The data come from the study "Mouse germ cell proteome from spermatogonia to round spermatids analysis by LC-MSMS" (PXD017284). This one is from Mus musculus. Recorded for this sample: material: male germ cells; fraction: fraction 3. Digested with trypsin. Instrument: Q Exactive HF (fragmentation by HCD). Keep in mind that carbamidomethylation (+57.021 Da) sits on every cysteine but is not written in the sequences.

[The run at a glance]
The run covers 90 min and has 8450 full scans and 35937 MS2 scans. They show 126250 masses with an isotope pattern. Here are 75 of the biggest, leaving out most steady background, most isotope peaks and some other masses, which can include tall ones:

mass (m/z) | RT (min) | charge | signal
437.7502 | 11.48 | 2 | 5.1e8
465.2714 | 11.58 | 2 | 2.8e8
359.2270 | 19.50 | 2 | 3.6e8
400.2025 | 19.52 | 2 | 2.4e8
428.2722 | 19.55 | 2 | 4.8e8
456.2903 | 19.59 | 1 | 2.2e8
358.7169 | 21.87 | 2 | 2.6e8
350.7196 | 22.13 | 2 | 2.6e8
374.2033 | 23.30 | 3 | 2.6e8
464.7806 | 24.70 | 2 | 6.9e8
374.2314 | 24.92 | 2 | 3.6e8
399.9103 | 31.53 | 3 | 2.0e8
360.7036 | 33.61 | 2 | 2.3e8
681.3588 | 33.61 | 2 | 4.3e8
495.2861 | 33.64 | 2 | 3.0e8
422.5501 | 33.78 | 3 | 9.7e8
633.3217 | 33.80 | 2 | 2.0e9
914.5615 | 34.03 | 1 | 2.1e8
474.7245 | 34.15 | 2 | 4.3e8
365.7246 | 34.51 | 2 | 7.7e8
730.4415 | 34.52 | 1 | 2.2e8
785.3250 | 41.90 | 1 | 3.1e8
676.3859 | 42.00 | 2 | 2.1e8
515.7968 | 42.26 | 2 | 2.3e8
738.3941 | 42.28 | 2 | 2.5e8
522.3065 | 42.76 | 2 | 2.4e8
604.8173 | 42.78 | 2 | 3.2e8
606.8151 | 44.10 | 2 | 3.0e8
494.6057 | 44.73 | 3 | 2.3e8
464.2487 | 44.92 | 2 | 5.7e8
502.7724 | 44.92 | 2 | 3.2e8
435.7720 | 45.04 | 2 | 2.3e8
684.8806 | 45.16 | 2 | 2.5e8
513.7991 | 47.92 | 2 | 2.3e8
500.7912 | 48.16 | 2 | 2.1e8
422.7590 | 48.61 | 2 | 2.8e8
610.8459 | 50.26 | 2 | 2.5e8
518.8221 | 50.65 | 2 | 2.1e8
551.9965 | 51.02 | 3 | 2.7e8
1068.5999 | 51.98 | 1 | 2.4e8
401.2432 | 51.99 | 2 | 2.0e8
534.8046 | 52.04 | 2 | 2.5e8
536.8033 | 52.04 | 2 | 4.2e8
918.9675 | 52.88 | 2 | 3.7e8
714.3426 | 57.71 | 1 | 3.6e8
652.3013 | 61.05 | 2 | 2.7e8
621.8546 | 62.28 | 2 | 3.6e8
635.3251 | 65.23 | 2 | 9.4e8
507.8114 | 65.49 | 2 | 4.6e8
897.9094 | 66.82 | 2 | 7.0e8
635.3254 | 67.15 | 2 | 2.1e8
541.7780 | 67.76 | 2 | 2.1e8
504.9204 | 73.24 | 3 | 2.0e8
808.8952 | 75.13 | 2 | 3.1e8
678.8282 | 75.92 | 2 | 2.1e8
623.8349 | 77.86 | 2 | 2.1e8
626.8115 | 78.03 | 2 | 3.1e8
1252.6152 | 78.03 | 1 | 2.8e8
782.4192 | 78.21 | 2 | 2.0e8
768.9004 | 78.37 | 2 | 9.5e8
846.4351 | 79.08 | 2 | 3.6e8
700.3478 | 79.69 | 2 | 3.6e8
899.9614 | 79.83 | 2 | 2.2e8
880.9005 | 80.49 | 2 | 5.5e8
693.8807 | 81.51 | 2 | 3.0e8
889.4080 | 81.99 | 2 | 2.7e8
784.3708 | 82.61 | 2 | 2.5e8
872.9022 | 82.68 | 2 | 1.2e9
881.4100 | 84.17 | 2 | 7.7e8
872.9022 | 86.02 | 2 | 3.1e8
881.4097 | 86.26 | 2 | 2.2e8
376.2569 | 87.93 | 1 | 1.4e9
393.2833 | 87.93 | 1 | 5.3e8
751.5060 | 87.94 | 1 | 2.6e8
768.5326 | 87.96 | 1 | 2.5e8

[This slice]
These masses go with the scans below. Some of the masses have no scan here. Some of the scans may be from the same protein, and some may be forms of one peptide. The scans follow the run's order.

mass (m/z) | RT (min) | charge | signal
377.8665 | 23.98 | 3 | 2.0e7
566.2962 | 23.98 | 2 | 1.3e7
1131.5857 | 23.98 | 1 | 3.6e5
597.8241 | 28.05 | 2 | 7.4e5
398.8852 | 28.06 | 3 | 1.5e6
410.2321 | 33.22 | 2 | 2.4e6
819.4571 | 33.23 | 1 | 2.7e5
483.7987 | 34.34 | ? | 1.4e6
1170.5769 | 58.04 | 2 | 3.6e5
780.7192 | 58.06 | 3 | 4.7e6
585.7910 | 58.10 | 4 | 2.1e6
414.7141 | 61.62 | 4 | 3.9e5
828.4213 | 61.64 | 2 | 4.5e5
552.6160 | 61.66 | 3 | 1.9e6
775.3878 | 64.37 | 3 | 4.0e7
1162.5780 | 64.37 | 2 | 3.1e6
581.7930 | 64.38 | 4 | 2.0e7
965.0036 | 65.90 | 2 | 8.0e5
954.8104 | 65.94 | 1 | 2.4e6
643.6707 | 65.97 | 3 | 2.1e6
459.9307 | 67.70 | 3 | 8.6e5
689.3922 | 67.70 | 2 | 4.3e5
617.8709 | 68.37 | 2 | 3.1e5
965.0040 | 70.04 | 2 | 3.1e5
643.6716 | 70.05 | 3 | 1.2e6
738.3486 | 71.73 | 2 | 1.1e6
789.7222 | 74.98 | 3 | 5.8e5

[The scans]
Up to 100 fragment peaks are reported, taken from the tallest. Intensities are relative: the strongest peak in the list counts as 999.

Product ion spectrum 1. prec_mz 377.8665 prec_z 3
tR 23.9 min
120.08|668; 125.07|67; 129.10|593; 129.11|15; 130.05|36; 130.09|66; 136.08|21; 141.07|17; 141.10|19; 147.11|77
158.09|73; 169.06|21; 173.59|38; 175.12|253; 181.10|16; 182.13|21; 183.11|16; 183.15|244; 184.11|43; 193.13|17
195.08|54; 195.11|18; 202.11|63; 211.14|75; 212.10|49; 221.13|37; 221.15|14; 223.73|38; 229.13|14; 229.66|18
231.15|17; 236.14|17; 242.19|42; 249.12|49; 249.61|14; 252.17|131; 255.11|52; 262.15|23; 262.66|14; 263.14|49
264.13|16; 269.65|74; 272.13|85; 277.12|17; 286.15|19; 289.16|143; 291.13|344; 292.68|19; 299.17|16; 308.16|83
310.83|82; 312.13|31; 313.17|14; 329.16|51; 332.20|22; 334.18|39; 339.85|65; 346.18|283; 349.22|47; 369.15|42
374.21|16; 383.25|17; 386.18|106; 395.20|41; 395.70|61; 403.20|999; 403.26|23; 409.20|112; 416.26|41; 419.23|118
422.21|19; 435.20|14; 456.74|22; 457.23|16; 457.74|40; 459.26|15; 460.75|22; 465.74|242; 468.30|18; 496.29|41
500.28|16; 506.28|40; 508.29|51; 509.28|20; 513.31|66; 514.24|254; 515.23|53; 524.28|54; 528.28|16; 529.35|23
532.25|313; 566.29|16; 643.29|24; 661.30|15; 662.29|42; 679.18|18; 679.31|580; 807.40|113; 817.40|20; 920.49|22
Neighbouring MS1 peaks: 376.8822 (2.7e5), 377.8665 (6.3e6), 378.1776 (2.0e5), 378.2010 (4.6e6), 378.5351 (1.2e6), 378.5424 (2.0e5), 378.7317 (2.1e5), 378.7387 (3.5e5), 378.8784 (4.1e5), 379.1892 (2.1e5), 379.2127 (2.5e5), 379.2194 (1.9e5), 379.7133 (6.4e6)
Interpretation: NPIKFEGGNR
Posterior probability: 99%
Source protein: Protein disulfide-isomerase A4 (Pdia4, P08003)
Annotated peaks: 175.12 is y1+, 289.16 is y2+, 346.18 is y3+, 173.59 is y3++, 403.20 is y4+, 202.11 is y4++, 532.25 is y5+, 679.31 is y6+, 807.40 is y7+, 920.49 is y8+, 460.75 is y8++, 509.28 is y9++, 339.85 is y9+++, 212.10 is b2+, 158.09 is y1-NH3+, 272.13 is y2-NH3+, 329.16 is y3-NH3+, 386.18 is y4-NH3+, 514.24 is y5-H2O+, 661.30 is y6-H2O+, 662.29 is y6-NH3+, 395.20 is y7-H2O++, 395.70 is y7-NH3++, 195.08 is b2-NH3+, 308.16 is b3-NH3+, 184.11 is a2+, 566.29 is p++, 183.15 is PI-CO internal, 211.14 is PI internal, 242.19 is IK internal, 249.12 is FE-CO internal, 277.12 is FE internal, 120.08 is F immonium, 129.11 is R immonium

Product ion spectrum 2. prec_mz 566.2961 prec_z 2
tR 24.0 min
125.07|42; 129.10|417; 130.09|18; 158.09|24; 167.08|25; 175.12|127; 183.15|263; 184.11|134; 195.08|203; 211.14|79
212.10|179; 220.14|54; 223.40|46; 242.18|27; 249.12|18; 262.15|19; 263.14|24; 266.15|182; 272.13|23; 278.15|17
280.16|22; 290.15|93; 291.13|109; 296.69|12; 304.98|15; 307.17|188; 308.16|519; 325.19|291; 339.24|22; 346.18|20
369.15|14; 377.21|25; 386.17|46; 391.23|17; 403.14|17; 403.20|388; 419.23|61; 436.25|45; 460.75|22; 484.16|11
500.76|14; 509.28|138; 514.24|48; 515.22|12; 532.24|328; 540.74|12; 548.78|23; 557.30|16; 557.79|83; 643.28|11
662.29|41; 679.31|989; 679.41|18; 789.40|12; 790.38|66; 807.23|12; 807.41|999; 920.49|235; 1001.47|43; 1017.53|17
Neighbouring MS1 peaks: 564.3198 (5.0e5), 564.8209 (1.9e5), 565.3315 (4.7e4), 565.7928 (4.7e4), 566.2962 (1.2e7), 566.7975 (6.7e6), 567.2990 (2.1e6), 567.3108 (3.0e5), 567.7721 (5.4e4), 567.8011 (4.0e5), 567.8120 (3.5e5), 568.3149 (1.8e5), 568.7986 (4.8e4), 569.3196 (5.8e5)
The same neutral mass as scan 1, in a different charge state and at about the same time. The peaks in common include that scan's y3+, y4+, y5+, y6+, y7+, y8+, y8++ and y9++.
Interpretation: NPIKFEGGNR
Posterior probability: 99%
Source protein: Protein disulfide-isomerase A4 (Pdia4, P08003)
Annotated peaks: 175.12 is y1+, 346.18 is y3+, 403.20 is y4+, 532.24 is y5+, 679.31 is y6+, 807.41 is y7+, 920.49 is y8+, 460.75 is y8++, 1017.53 is y9+, 509.28 is y9++, 212.10 is b2+, 325.19 is b3+, 158.09 is y1-NH3+, 272.13 is y2-NH3+, 386.17 is y4-NH3+, 514.24 is y5-H2O+, 515.22 is y5-NH3+, 662.29 is y6-NH3+, 789.40 is y7-H2O+, 790.38 is y7-NH3+, 195.08 is b2-NH3+, 307.17 is b3-H2O+, 308.16 is b3-NH3+, 436.25 is b4-NH3+, 184.11 is a2+, 557.79 is p-NH3++, 183.15 is PI-CO internal, 211.14 is PI internal, 242.18 is IK internal, 339.24 is PIK internal

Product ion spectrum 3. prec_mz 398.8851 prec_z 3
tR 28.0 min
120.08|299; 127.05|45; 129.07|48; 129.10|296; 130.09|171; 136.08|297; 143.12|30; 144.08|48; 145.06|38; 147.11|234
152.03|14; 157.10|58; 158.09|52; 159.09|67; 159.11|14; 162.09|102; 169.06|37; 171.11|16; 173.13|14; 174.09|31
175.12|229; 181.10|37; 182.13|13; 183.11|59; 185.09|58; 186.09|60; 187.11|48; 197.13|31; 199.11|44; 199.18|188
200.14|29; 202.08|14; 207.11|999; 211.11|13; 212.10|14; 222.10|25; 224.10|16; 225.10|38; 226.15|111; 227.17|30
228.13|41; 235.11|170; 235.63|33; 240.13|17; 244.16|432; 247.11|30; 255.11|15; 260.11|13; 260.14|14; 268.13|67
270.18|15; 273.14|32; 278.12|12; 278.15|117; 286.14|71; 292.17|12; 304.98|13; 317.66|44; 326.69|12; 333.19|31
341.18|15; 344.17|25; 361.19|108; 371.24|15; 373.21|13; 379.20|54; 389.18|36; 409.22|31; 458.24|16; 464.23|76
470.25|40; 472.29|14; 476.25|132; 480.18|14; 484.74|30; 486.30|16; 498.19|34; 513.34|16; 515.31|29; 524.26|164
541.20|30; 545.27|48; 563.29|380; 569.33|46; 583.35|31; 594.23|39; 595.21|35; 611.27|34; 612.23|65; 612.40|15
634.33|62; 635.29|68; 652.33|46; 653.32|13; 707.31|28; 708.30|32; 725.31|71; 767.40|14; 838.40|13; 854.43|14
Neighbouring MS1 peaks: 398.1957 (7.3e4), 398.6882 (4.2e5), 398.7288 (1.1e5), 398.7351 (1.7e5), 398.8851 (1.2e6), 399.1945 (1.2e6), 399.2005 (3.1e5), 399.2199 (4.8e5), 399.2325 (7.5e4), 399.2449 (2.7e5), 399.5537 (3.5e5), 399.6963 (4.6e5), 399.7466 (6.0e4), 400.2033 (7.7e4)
Interpretation: LLNSDHSALPK
Posterior probability: 99%
Source protein: Neurobeachin like 1 (Nbeal1, E9PYP2)
Annotated peaks: 147.11 is y1+, 244.16 is y2+, 515.31 is y5+, 326.69 is y6++, 767.40 is y7+, 854.43 is y8+, 484.74 is y9++, 227.17 is b2+, 838.40 is b8+, 476.25 is b9++, 129.10 is y1-H2O+, 130.09 is y1-NH3+, 226.15 is y2-H2O+, 199.18 is a2+

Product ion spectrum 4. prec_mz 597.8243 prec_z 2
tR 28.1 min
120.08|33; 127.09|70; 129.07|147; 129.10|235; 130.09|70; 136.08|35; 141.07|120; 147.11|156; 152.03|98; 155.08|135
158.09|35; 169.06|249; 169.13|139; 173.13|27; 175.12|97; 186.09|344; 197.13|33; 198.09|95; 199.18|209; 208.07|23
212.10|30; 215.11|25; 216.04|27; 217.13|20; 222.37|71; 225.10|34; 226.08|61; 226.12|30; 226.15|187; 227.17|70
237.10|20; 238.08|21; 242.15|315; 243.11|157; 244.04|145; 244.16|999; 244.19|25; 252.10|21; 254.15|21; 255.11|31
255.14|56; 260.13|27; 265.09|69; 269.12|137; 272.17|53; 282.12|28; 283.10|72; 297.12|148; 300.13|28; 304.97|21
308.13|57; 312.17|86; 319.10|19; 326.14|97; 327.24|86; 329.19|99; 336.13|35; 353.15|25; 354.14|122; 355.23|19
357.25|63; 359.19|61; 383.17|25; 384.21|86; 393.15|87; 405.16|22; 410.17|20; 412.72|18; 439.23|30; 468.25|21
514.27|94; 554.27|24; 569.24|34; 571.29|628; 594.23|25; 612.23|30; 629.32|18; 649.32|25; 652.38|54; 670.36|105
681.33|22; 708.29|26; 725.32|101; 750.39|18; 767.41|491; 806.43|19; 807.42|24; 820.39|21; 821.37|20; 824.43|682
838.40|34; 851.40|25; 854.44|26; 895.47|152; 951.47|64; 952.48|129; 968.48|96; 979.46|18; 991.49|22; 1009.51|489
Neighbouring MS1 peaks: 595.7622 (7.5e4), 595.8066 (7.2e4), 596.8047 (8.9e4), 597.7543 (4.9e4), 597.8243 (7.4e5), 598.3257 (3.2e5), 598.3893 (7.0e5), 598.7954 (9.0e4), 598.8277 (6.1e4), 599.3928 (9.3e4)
The same neutral mass as scan 3, in a different charge state and at about the same time. Shared peaks include that scan's b2+, b8+, y1+, y2+, y7+ and y8+.
Interpretation: LLNSDHSALPK
Posterior probability: 99%
Source protein: Neurobeachin like 1 (Nbeal1, E9PYP2)
Annotated peaks: 147.11 is y1+, 244.16 is y2+, 357.25 is y3+, 652.38 is y6+, 767.41 is y7+, 384.21 is y7++, 854.44 is y8+, 968.48 is y9+, 227.17 is b2+, 838.40 is b8+, 951.47 is b9+, 129.10 is y1-H2O+, 130.09 is y1-NH3+, 226.15 is y2-H2O+, 750.39 is y7-NH3+, 820.39 is b8-H2O+, 821.37 is b8-NH3+, 199.18 is a2+

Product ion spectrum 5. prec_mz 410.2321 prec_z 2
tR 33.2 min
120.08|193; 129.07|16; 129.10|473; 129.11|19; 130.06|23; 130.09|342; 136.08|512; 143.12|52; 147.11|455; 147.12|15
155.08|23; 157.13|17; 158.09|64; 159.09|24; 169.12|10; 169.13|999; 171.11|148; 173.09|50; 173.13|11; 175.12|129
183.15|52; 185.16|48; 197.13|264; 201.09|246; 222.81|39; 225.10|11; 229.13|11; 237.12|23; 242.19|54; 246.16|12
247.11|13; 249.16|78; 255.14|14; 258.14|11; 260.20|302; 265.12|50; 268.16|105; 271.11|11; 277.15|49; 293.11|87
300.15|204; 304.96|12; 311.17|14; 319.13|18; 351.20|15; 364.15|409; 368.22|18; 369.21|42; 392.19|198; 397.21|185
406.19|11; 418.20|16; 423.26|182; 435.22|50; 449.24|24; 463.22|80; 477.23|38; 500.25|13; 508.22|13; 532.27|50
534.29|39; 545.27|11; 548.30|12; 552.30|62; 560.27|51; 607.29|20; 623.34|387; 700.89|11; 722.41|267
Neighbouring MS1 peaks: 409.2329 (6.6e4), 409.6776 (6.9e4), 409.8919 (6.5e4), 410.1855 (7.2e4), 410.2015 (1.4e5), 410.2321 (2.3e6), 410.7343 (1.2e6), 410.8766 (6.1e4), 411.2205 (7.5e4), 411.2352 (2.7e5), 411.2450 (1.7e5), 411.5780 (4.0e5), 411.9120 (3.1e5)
Interpretation: PVAEYLK
Posterior probability: 99%
Source protein: Adenylyl cyclase-associated protein 1 (Cap1, P40124)
Annotated peaks: 147.11 is y1+, 260.20 is y2+, 423.26 is y3+, 552.30 is y4+, 623.34 is y5+, 722.41 is y6+, 197.13 is b2+, 268.16 is b3+, 397.21 is b4+, 560.27 is b5+, 129.10 is y1-H2O+, 130.09 is y1-NH3+, 242.19 is y2-H2O+, 534.29 is y4-H2O+, 169.13 is a2+, 369.21 is a4+, 532.27 is a5+, 143.12 is VA-CO internal, 171.11 is VA internal, 173.09 is AE-CO internal, 201.09 is AE internal, 249.16 is YL-CO internal, 265.12 is EY-CO internal, 277.15 is YL internal, 293.11 is EY internal, 300.15 is VAE internal, 364.15 is AEY internal, 463.22 is VAEY internal, 477.23 is AEYL internal, 136.08 is Y immonium

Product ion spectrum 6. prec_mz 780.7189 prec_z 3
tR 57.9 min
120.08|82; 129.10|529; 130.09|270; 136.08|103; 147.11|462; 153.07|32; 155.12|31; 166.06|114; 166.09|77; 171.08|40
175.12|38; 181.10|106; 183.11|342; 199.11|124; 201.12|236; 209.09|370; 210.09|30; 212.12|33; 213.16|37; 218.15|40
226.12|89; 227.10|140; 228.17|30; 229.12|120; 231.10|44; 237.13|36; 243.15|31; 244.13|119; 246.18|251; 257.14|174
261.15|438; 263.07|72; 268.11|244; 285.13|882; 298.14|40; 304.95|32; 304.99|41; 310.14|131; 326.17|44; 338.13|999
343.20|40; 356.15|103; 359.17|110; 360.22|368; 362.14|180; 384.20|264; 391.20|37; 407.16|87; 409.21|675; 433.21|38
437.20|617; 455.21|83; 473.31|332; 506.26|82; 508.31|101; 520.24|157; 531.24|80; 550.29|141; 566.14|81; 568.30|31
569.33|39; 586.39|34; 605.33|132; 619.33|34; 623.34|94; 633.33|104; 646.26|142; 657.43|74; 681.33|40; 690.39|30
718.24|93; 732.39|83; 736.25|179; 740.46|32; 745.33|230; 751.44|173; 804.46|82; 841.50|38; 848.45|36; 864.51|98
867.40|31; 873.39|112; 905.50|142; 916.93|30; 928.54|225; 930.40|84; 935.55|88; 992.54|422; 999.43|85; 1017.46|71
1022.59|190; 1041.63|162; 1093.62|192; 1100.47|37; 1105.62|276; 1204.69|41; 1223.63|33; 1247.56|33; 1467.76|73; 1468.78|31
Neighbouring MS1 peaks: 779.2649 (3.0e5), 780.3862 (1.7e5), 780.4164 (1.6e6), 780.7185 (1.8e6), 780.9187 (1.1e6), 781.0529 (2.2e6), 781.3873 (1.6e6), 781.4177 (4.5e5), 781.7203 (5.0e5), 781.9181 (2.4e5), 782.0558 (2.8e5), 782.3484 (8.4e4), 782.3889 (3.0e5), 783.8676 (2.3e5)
Interpretation: FHVM[+15.9949]DVQGSTEASAIKDYVVK
Posterior probability: 99%
Source protein: Protein disulfide-isomerase A4 (Pdia4, P08003)
Annotated peaks: 147.11 is y1+, 246.18 is y2+, 508.31 is y4+, 623.34 is y5+, 751.44 is y6+, 864.51 is y7+, 935.55 is y8+, 1022.59 is y9+, 1093.62 is y10+, 1467.76 is y14+, 285.13 is b2+, 384.20 is b3+, 531.24 is b4+, 646.26 is b5+, 745.33 is b6+, 873.39 is b7+, 437.20 is b7++, 930.40 is b8+, 1017.46 is b9+, 916.93 is b17++, 129.10 is y1-H2O+, 130.09 is y1-NH3+, 228.17 is y2-H2O+, 605.33 is y5-H2O+, 681.33 is b6-CH4SO+, 999.43 is b9-H2O+, 1100.47 is b10-H2O+, 257.14 is a2+, 343.20 is ASAI internal, 362.14 is VM[+15.9949]D internal, 506.26 is KDYV internal, 120.08 is F immonium, 136.08 is Y immonium

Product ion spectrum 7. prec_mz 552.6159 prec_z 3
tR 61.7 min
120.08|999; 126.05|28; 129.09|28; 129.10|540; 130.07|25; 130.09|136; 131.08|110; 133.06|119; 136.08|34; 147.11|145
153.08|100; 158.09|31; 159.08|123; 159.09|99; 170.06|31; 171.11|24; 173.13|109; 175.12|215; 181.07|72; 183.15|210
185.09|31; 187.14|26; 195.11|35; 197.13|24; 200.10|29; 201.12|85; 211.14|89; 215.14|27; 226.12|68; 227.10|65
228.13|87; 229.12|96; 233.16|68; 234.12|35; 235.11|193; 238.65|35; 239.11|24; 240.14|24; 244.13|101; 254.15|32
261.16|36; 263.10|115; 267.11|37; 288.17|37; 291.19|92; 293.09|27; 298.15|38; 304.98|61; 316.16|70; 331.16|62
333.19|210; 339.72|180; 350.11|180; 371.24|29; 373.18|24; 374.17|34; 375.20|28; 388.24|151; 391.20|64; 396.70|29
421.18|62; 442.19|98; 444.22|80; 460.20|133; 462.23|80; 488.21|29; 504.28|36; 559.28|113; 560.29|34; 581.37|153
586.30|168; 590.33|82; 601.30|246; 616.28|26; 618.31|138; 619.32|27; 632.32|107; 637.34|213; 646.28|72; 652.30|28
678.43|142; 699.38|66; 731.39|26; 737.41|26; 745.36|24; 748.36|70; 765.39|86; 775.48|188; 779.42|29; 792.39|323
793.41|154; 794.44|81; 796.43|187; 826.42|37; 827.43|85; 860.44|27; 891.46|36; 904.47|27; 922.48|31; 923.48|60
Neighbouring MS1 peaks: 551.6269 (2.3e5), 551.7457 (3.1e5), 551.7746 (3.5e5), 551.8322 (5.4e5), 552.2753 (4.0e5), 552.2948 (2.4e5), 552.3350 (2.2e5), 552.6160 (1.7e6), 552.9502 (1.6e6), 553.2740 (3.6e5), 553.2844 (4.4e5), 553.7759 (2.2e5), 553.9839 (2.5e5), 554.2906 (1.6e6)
Interpretation: KDFINFVSDKEWK
Posterior probability: 99%
Source protein: Thioredoxin-related transmembrane protein 1 (Tmx1, Q8VBT0)
Annotated peaks: 147.11 is y1+, 333.19 is y2+, 462.23 is y3+, 590.33 is y4+, 792.39 is y6+, 396.70 is y6++, 891.46 is y7+, 244.13 is b2+, 391.20 is b3+, 504.28 is b4+, 765.39 is b6+, 129.10 is y1-H2O+, 130.09 is y1-NH3+, 316.16 is y2-NH3+, 444.22 is y3-H2O+, 226.12 is b2-H2O+, 227.10 is b2-NH3+, 373.18 is b3-H2O+, 374.17 is b3-NH3+, 601.30 is b5-NH3+, 748.36 is b6-NH3+, 331.16 is SDK internal, 375.20 is FIN internal, 460.20 is SDKE internal, 120.08 is F immonium, 159.09 is W immonium

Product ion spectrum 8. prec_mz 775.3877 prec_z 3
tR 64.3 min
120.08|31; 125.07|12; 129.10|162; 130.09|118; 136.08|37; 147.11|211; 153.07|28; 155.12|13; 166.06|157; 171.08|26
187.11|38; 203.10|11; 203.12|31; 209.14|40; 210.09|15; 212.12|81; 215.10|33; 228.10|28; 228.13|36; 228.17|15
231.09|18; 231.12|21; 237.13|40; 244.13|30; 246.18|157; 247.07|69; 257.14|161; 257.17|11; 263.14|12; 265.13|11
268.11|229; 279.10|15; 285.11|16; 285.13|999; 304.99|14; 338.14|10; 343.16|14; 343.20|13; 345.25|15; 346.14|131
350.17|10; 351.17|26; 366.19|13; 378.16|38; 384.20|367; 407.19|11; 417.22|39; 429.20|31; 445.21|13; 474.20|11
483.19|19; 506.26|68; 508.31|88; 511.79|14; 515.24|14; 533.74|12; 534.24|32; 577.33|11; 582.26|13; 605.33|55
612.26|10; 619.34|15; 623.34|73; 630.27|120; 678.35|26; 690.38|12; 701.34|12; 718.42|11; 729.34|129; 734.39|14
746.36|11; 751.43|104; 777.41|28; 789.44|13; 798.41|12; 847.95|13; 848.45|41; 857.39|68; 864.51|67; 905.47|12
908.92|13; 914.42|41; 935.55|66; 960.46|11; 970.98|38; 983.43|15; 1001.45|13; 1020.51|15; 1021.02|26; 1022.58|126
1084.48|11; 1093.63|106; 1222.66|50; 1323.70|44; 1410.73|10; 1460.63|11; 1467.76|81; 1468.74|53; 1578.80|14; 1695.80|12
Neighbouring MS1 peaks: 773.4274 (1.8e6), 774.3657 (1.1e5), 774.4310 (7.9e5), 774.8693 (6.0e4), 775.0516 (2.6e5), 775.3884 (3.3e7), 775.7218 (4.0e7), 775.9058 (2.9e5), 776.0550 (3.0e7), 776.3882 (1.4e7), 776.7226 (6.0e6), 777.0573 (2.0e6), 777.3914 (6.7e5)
Relative to scan 6, the neutral mass is about 15.99 Da lighter. The peaks in common include scan 6's y4+, y5+, y6+, y7+, y8+, y9+, y10+ and y14+. Shifted by that mass, divided by the ion's charge: that scan's b4+ to 515.24, b5+ to 630.27, b6+ to 729.34, b7+ to 857.39, b7++ to 429.20.
Interpretation: FHVMDVQGSTEASAIKDYVVK
Posterior probability: 99%
Source protein: Protein disulfide-isomerase A4 (Pdia4, P08003)
Annotated peaks: 147.11 is y1+, 246.18 is y2+, 345.25 is y3+, 508.31 is y4+, 623.34 is y5+, 751.43 is y6+, 864.51 is y7+, 935.55 is y8+, 1022.58 is y9+, 511.79 is y9++, 1093.63 is y10+, 1222.66 is y11+, 1323.70 is y12+, 1410.73 is y13+, 1467.76 is y14+, 734.39 is y14++, 798.41 is y15++, 847.95 is y16++, 905.47 is y17++, 970.98 is y18++, 1020.51 is y19++, 285.13 is b2+, 384.20 is b3+, 515.24 is b4+, 630.27 is b5+, 729.34 is b6+, 857.39 is b7+, 429.20 is b7++, 914.42 is b8+, 1001.45 is b9+, 1460.63 is b14+, 908.92 is b17++, 129.10 is y1-H2O+, 130.09 is y1-NH3+, 228.17 is y2-H2O+, 605.33 is y5-H2O+, 1578.80 is y15-NH3+, 366.19 is b3-H2O+, 612.26 is b5-H2O+, 983.43 is b9-H2O+, 1084.48 is b10-H2O+, 257.14 is a2+, 701.34 is a6+, 187.11 is DV-CO internal, 203.10 is TE-CO internal, 209.14 is HV-CO internal, 215.10 is DV internal, 228.13 is VQ internal, 231.09 is TE internal, 237.13 is HV internal, 244.13 is KD internal, 247.07 is MD internal, 263.14 is YV internal, 279.10 is DY internal, 343.16 is DVQ internal, 343.20 is ASAI internal, 346.14 is VMD internal, 378.16 is DYV internal, 407.19 is KDY internal, 474.20 is MDVQ internal, 506.26 is KDYV internal, 120.08 is F immonium, 136.08 is Y immonium

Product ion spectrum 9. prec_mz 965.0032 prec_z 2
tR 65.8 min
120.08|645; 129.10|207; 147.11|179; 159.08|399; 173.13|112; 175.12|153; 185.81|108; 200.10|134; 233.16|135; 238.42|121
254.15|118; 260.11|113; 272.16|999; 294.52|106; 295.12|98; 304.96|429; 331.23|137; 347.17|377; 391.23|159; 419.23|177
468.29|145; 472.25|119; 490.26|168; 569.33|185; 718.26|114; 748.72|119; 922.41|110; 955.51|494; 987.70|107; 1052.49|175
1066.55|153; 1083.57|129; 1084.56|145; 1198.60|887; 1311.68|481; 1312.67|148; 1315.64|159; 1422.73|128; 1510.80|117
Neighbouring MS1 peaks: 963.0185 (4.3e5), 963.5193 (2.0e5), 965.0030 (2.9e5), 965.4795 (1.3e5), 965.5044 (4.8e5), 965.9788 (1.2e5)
Interpretation: SALFAQIN[+0.9840]QGESITHALK
Posterior probability: 98%
Source protein: Adenylyl cyclase-associated protein 1 (Cap1, P40124)
Annotated peaks: 147.11 is y1+, 331.23 is y3+, 468.29 is y4+, 569.33 is y5+, 955.51 is y9+, 1083.57 is y10+, 1198.60 is y11+, 1311.68 is y12+, 1510.80 is y14+, 159.08 is b2+, 272.16 is b3+, 419.23 is b4+, 490.26 is b5+, 129.10 is y1-H2O+, 1066.55 is y10-NH3+, 1422.73 is y13-NH3+, 254.15 is b3-H2O+, 472.25 is b5-H2O+, 391.23 is a4+, 200.10 is AQ internal, 347.17 is FAQ internal, 120.08 is F immonium

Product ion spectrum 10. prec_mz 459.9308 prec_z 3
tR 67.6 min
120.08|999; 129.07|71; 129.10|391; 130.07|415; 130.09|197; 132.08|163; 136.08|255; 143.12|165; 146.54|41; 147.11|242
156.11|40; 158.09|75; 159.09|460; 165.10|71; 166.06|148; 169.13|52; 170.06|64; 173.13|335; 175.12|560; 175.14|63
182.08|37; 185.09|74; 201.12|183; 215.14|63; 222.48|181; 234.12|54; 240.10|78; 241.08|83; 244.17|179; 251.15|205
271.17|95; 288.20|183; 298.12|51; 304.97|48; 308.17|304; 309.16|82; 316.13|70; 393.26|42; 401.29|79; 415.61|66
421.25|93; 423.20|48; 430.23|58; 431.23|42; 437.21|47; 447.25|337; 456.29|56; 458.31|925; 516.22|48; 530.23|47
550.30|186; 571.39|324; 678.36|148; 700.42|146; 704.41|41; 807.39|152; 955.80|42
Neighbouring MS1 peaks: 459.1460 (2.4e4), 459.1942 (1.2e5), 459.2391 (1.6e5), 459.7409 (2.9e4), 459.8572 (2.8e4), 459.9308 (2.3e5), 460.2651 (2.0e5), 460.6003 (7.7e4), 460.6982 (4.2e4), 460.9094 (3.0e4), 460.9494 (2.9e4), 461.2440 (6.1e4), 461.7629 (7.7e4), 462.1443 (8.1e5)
Interpretation: IHGLEQELGLLR
Posterior probability: 99%
Source protein: 5-azacytidine-induced protein 2 (Azi2, Q9QYP6)
Annotated peaks: 175.12 is y1+, 288.20 is y2+, 401.29 is y3+, 458.31 is y4+, 571.39 is y5+, 251.15 is b2+, 308.17 is b3+, 421.25 is b4+, 550.30 is b5+, 678.36 is b6+, 807.39 is b7+, 158.09 is y1-NH3+, 271.17 is y2-NH3+, 393.26 is a4+, 437.21 is HGLE internal

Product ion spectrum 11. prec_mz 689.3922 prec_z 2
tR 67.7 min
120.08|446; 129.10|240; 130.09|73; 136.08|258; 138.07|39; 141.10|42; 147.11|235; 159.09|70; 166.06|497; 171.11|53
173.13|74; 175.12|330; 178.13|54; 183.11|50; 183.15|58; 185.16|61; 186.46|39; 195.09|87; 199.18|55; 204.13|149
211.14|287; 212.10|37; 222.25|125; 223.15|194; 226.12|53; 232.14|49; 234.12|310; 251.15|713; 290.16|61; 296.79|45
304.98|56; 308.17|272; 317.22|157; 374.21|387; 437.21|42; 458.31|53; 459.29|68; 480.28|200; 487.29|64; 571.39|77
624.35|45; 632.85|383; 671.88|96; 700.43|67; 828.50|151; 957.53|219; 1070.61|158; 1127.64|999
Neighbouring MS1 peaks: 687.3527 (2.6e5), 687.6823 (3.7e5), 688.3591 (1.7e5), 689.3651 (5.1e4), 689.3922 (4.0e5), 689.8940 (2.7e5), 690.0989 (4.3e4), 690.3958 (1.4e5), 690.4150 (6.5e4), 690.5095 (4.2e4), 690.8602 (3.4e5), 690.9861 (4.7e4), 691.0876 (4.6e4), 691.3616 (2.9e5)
The same neutral mass as scan 10, at another charge and at about the same time. Recurring here: that scan's b2+, b3+, y1+, y4+ and y5+.
Interpretation: IHGLEQELGLLR
Posterior probability: 99%
Source protein: 5-azacytidine-induced protein 2 (Azi2, Q9QYP6)
Annotated peaks: 175.12 is y1+, 458.31 is y4+, 571.39 is y5+, 700.43 is y6+, 828.50 is y7+, 957.53 is y8+, 1070.61 is y9+, 1127.64 is y10+, 632.85 is y11++, 251.15 is b2+, 308.17 is b3+, 290.16 is b3-H2O+, 223.15 is a2+, 171.11 is GL internal, 195.09 is HG internal, 437.21 is HGLE internal

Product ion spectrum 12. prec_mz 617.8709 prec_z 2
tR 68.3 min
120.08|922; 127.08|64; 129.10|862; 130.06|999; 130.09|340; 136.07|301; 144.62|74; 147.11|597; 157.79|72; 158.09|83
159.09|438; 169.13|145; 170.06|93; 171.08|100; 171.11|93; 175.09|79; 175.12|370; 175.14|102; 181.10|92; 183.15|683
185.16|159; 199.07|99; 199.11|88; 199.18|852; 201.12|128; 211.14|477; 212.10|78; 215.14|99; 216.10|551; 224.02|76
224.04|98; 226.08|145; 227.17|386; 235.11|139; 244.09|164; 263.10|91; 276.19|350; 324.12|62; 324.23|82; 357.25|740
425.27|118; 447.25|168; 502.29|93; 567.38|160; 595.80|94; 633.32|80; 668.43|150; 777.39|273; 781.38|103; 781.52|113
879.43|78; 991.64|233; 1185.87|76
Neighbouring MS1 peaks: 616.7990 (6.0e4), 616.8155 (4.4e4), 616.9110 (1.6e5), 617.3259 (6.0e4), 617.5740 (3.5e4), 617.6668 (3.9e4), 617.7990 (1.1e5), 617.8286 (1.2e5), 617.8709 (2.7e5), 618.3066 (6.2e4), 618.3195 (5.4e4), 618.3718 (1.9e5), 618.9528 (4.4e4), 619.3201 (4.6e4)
Interpretation: NEPLLTPIPLK
Posterior probability: 99%
Source protein: DNA polymerase alpha catalytic subunit (Pola1, P33609)
Annotated peaks: 147.11 is y1+, 357.25 is y3+, 567.38 is y5+, 668.43 is y6+, 781.52 is y7+, 991.64 is y9+, 244.09 is b2+, 129.10 is y1-H2O+, 130.09 is y1-NH3+, 226.08 is b2-H2O+, 324.12 is b3-NH3+, 216.10 is a2+, 324.23 is PLL internal, 425.27 is PLLT internal

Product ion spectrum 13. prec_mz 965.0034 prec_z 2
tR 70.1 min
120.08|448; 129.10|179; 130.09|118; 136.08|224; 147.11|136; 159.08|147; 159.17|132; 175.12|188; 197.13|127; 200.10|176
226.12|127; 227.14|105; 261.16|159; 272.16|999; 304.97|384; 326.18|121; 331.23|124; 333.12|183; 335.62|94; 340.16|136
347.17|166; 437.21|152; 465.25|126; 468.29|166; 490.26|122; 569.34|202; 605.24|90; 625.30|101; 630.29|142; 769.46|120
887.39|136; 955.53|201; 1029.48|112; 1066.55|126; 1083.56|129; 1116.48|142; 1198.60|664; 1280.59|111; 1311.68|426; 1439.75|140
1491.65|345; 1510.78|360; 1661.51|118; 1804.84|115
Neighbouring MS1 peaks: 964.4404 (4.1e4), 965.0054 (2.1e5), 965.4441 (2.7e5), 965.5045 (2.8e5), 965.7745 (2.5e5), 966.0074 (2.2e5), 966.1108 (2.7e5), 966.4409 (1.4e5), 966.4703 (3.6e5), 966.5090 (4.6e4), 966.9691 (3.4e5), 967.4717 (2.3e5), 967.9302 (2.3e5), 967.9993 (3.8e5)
The same precursor as scan 9, but 4 min later. Recurring here: scan 9's y3+, y4+, y5+, y9+, y10+, y11+, y12+ and y14+.
Interpretation: SALFAQIN[+0.9840]QGESITHALK
Posterior probability: 99%
Source protein: Adenylyl cyclase-associated protein 1 (Cap1, P40124)
Annotated peaks: 147.11 is y1+, 331.23 is y3+, 468.29 is y4+, 569.34 is y5+, 769.46 is y7+, 955.53 is y9+, 1083.56 is y10+, 1198.60 is y11+, 1311.68 is y12+, 1439.75 is y13+, 1510.78 is y14+, 159.08 is b2+, 272.16 is b3+, 490.26 is b5+, 129.10 is y1-H2O+, 130.09 is y1-NH3+, 1066.55 is y10-NH3+, 200.10 is AQ internal, 261.16 is LF internal, 347.17 is FAQ internal, 120.08 is F immonium

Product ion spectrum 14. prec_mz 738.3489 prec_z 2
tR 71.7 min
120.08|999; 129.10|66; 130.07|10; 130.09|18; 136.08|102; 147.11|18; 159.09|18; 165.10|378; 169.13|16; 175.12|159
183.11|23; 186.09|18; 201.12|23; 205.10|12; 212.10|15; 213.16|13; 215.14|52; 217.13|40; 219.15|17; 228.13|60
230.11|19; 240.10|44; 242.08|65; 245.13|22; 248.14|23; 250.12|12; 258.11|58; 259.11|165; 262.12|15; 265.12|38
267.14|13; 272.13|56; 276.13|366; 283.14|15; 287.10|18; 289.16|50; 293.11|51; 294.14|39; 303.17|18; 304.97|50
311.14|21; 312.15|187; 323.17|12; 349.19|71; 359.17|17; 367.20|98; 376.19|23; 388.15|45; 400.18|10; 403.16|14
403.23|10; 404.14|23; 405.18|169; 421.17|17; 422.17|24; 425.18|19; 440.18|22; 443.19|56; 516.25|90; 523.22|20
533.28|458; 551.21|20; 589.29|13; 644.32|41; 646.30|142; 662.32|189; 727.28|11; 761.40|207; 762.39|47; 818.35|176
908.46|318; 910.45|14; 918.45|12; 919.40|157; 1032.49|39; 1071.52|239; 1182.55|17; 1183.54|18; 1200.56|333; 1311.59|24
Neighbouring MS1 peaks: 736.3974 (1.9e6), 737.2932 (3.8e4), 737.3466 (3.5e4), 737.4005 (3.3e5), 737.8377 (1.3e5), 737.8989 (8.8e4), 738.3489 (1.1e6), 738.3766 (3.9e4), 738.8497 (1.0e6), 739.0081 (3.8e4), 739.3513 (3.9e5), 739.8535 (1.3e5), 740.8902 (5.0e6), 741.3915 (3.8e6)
Interpretation: FQEYFVEPFNR
Posterior probability: 99%
Source protein: Neurobeachin like 1 (Nbeal1, E9PYP2)
Annotated peaks: 175.12 is y1+, 289.16 is y2+, 533.28 is y4+, 662.32 is y5+, 761.40 is y6+, 908.46 is y7+, 1071.52 is y8+, 1200.56 is y9+, 276.13 is b2+, 405.18 is b3+, 272.13 is y2-NH3+, 516.25 is y4-NH3+, 644.32 is y5-H2O+, 1182.55 is y9-H2O+, 1183.54 is y9-NH3+, 1311.59 is y10-NH3+, 259.11 is b2-NH3+, 388.15 is b3-NH3+, 551.21 is b4-NH3+, 248.14 is a2+, 217.13 is PF-CO internal, 230.11 is QE-CO internal, 240.10 is QE-H2O internal, 245.13 is PF internal, 258.11 is QE internal, 262.12 is FN internal, 265.12 is EY-CO internal, 283.14 is YF-CO internal, 293.11 is EY internal, 311.14 is YF internal, 359.17 is PFN internal, 403.16 is QEY-H2O internal, 421.17 is QEY internal, 422.17 is EYF-H2O internal, 440.18 is EYF internal, 120.08 is F immonium, 136.08 is Y immonium

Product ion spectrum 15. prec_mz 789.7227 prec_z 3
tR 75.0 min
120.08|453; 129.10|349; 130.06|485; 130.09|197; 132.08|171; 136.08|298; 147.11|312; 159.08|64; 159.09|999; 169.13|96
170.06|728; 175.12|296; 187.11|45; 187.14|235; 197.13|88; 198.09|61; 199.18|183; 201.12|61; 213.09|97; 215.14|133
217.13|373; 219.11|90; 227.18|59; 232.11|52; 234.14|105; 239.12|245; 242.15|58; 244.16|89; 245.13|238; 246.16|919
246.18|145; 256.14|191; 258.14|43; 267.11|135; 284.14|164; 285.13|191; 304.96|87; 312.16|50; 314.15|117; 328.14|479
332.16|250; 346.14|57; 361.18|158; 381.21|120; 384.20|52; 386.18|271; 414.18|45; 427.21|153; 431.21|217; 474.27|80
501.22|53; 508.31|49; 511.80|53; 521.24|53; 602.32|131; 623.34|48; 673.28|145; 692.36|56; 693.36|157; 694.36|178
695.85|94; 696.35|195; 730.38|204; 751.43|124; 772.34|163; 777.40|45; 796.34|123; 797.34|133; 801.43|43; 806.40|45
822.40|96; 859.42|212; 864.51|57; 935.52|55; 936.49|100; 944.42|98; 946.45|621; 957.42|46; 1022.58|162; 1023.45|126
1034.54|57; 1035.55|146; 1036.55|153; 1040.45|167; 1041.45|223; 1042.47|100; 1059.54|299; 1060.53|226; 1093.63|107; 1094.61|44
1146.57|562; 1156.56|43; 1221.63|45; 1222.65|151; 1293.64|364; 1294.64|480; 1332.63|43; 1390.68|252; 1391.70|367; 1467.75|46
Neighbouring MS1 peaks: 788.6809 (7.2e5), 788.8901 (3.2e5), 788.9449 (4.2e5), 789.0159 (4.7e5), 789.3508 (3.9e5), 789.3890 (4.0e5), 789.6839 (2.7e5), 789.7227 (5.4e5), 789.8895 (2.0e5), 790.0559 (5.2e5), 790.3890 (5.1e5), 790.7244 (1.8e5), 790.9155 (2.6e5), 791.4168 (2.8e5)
Against scan 8, this peptide measures about 43.01 Da heavier. Recurring here: that scan's y5+, y6+, y7+, y9+, y9++, y10+, y11+ and y14+. Moved by the same mass: scan 8's b2+ to 328.14, b3+ to 427.21, b5+ to 673.28, b6+ to 772.34, b8+ to 957.42.
Interpretation: [+43.0058]-FHVMDVQGSTEASAIKDYVVK
Posterior probability: 85%
Source protein: Protein disulfide-isomerase A4 (Pdia4, P08003)
Annotated peaks: 147.11 is y1+, 246.18 is y2+, 508.31 is y4+, 623.34 is y5+, 751.43 is y6+, 864.51 is y7+, 1022.58 is y9+, 511.80 is y9++, 1093.63 is y10+, 1222.65 is y11+, 1467.75 is y14+, 328.14 is b2+, 427.21 is b3+, 673.28 is b5+, 772.34 is b6+, 957.42 is b8+, 129.10 is y1-H2O+, 130.09 is y1-NH3+, 120.08 is F immonium, 136.08 is Y immonium

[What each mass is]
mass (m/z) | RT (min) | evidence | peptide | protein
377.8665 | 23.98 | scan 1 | NPIKFEGGNR | Pdia4
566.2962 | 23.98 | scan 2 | NPIKFEGGNR | Pdia4
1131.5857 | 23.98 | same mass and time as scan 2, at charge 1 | NPIKFEGGNR | Pdia4
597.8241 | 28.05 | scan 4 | LLNSDHSALPK | Nbeal1
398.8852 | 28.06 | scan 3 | LLNSDHSALPK | Nbeal1
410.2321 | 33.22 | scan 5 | PVAEYLK | Cap1
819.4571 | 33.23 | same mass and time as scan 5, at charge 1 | PVAEYLK | Cap1
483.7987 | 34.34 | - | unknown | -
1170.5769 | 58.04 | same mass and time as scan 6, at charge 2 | FHVM[+15.9949]DVQGSTEASAIKDYVVK | Pdia4
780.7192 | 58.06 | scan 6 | FHVM[+15.9949]DVQGSTEASAIKDYVVK | Pdia4
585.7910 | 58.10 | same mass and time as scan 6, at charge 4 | FHVM[+15.9949]DVQGSTEASAIKDYVVK | Pdia4
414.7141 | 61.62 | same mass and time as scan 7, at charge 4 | KDFINFVSDKEWK | Tmx1
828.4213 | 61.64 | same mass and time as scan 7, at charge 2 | KDFINFVSDKEWK | Tmx1
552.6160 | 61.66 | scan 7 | KDFINFVSDKEWK | Tmx1
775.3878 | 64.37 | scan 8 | FHVMDVQGSTEASAIKDYVVK | Pdia4
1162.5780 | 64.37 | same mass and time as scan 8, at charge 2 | FHVMDVQGSTEASAIKDYVVK | Pdia4
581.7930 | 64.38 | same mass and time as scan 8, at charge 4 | FHVMDVQGSTEASAIKDYVVK | Pdia4
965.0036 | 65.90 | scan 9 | SALFAQIN[+0.9840]QGESITHALK | Cap1
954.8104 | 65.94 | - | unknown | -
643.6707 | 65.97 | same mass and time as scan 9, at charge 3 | SALFAQIN[+0.9840]QGESITHALK | Cap1
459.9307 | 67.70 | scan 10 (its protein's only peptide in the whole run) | IHGLEQELGLLR | Azi2 (rests on one peptide)
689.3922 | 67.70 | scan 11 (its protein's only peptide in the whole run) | IHGLEQELGLLR | Azi2 (rests on one peptide)
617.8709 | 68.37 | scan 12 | NEPLLTPIPLK | Pola1
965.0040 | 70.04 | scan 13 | SALFAQIN[+0.9840]QGESITHALK | Cap1
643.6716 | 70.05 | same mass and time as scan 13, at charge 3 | SALFAQIN[+0.9840]QGESITHALK | Cap1
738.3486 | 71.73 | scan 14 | FQEYFVEPFNR | Nbeal1
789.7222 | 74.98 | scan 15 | [+43.0058]-FHVMDVQGSTEASAIKDYVVK | Pdia4

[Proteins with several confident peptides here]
- Scans 1, 2, 6, 8 and 15: 2 peptides of Protein disulfide-isomerase A4 (Pdia4, P08003). These scans cover residues 364-384 and 606-615 of its 638 residues.
- Scans 3, 4 and 14: 2 peptides of Neurobeachin like 1 (Nbeal1, E9PYP2). These scans cover residues 301-311 and 1733-1743 of its 2688 residues.
- Scans 5, 9 and 13: 2 peptides of Adenylyl cyclase-associated protein 1 (Cap1, P40124). These scans cover residues 53-59 and 254-271 of its 474 residues.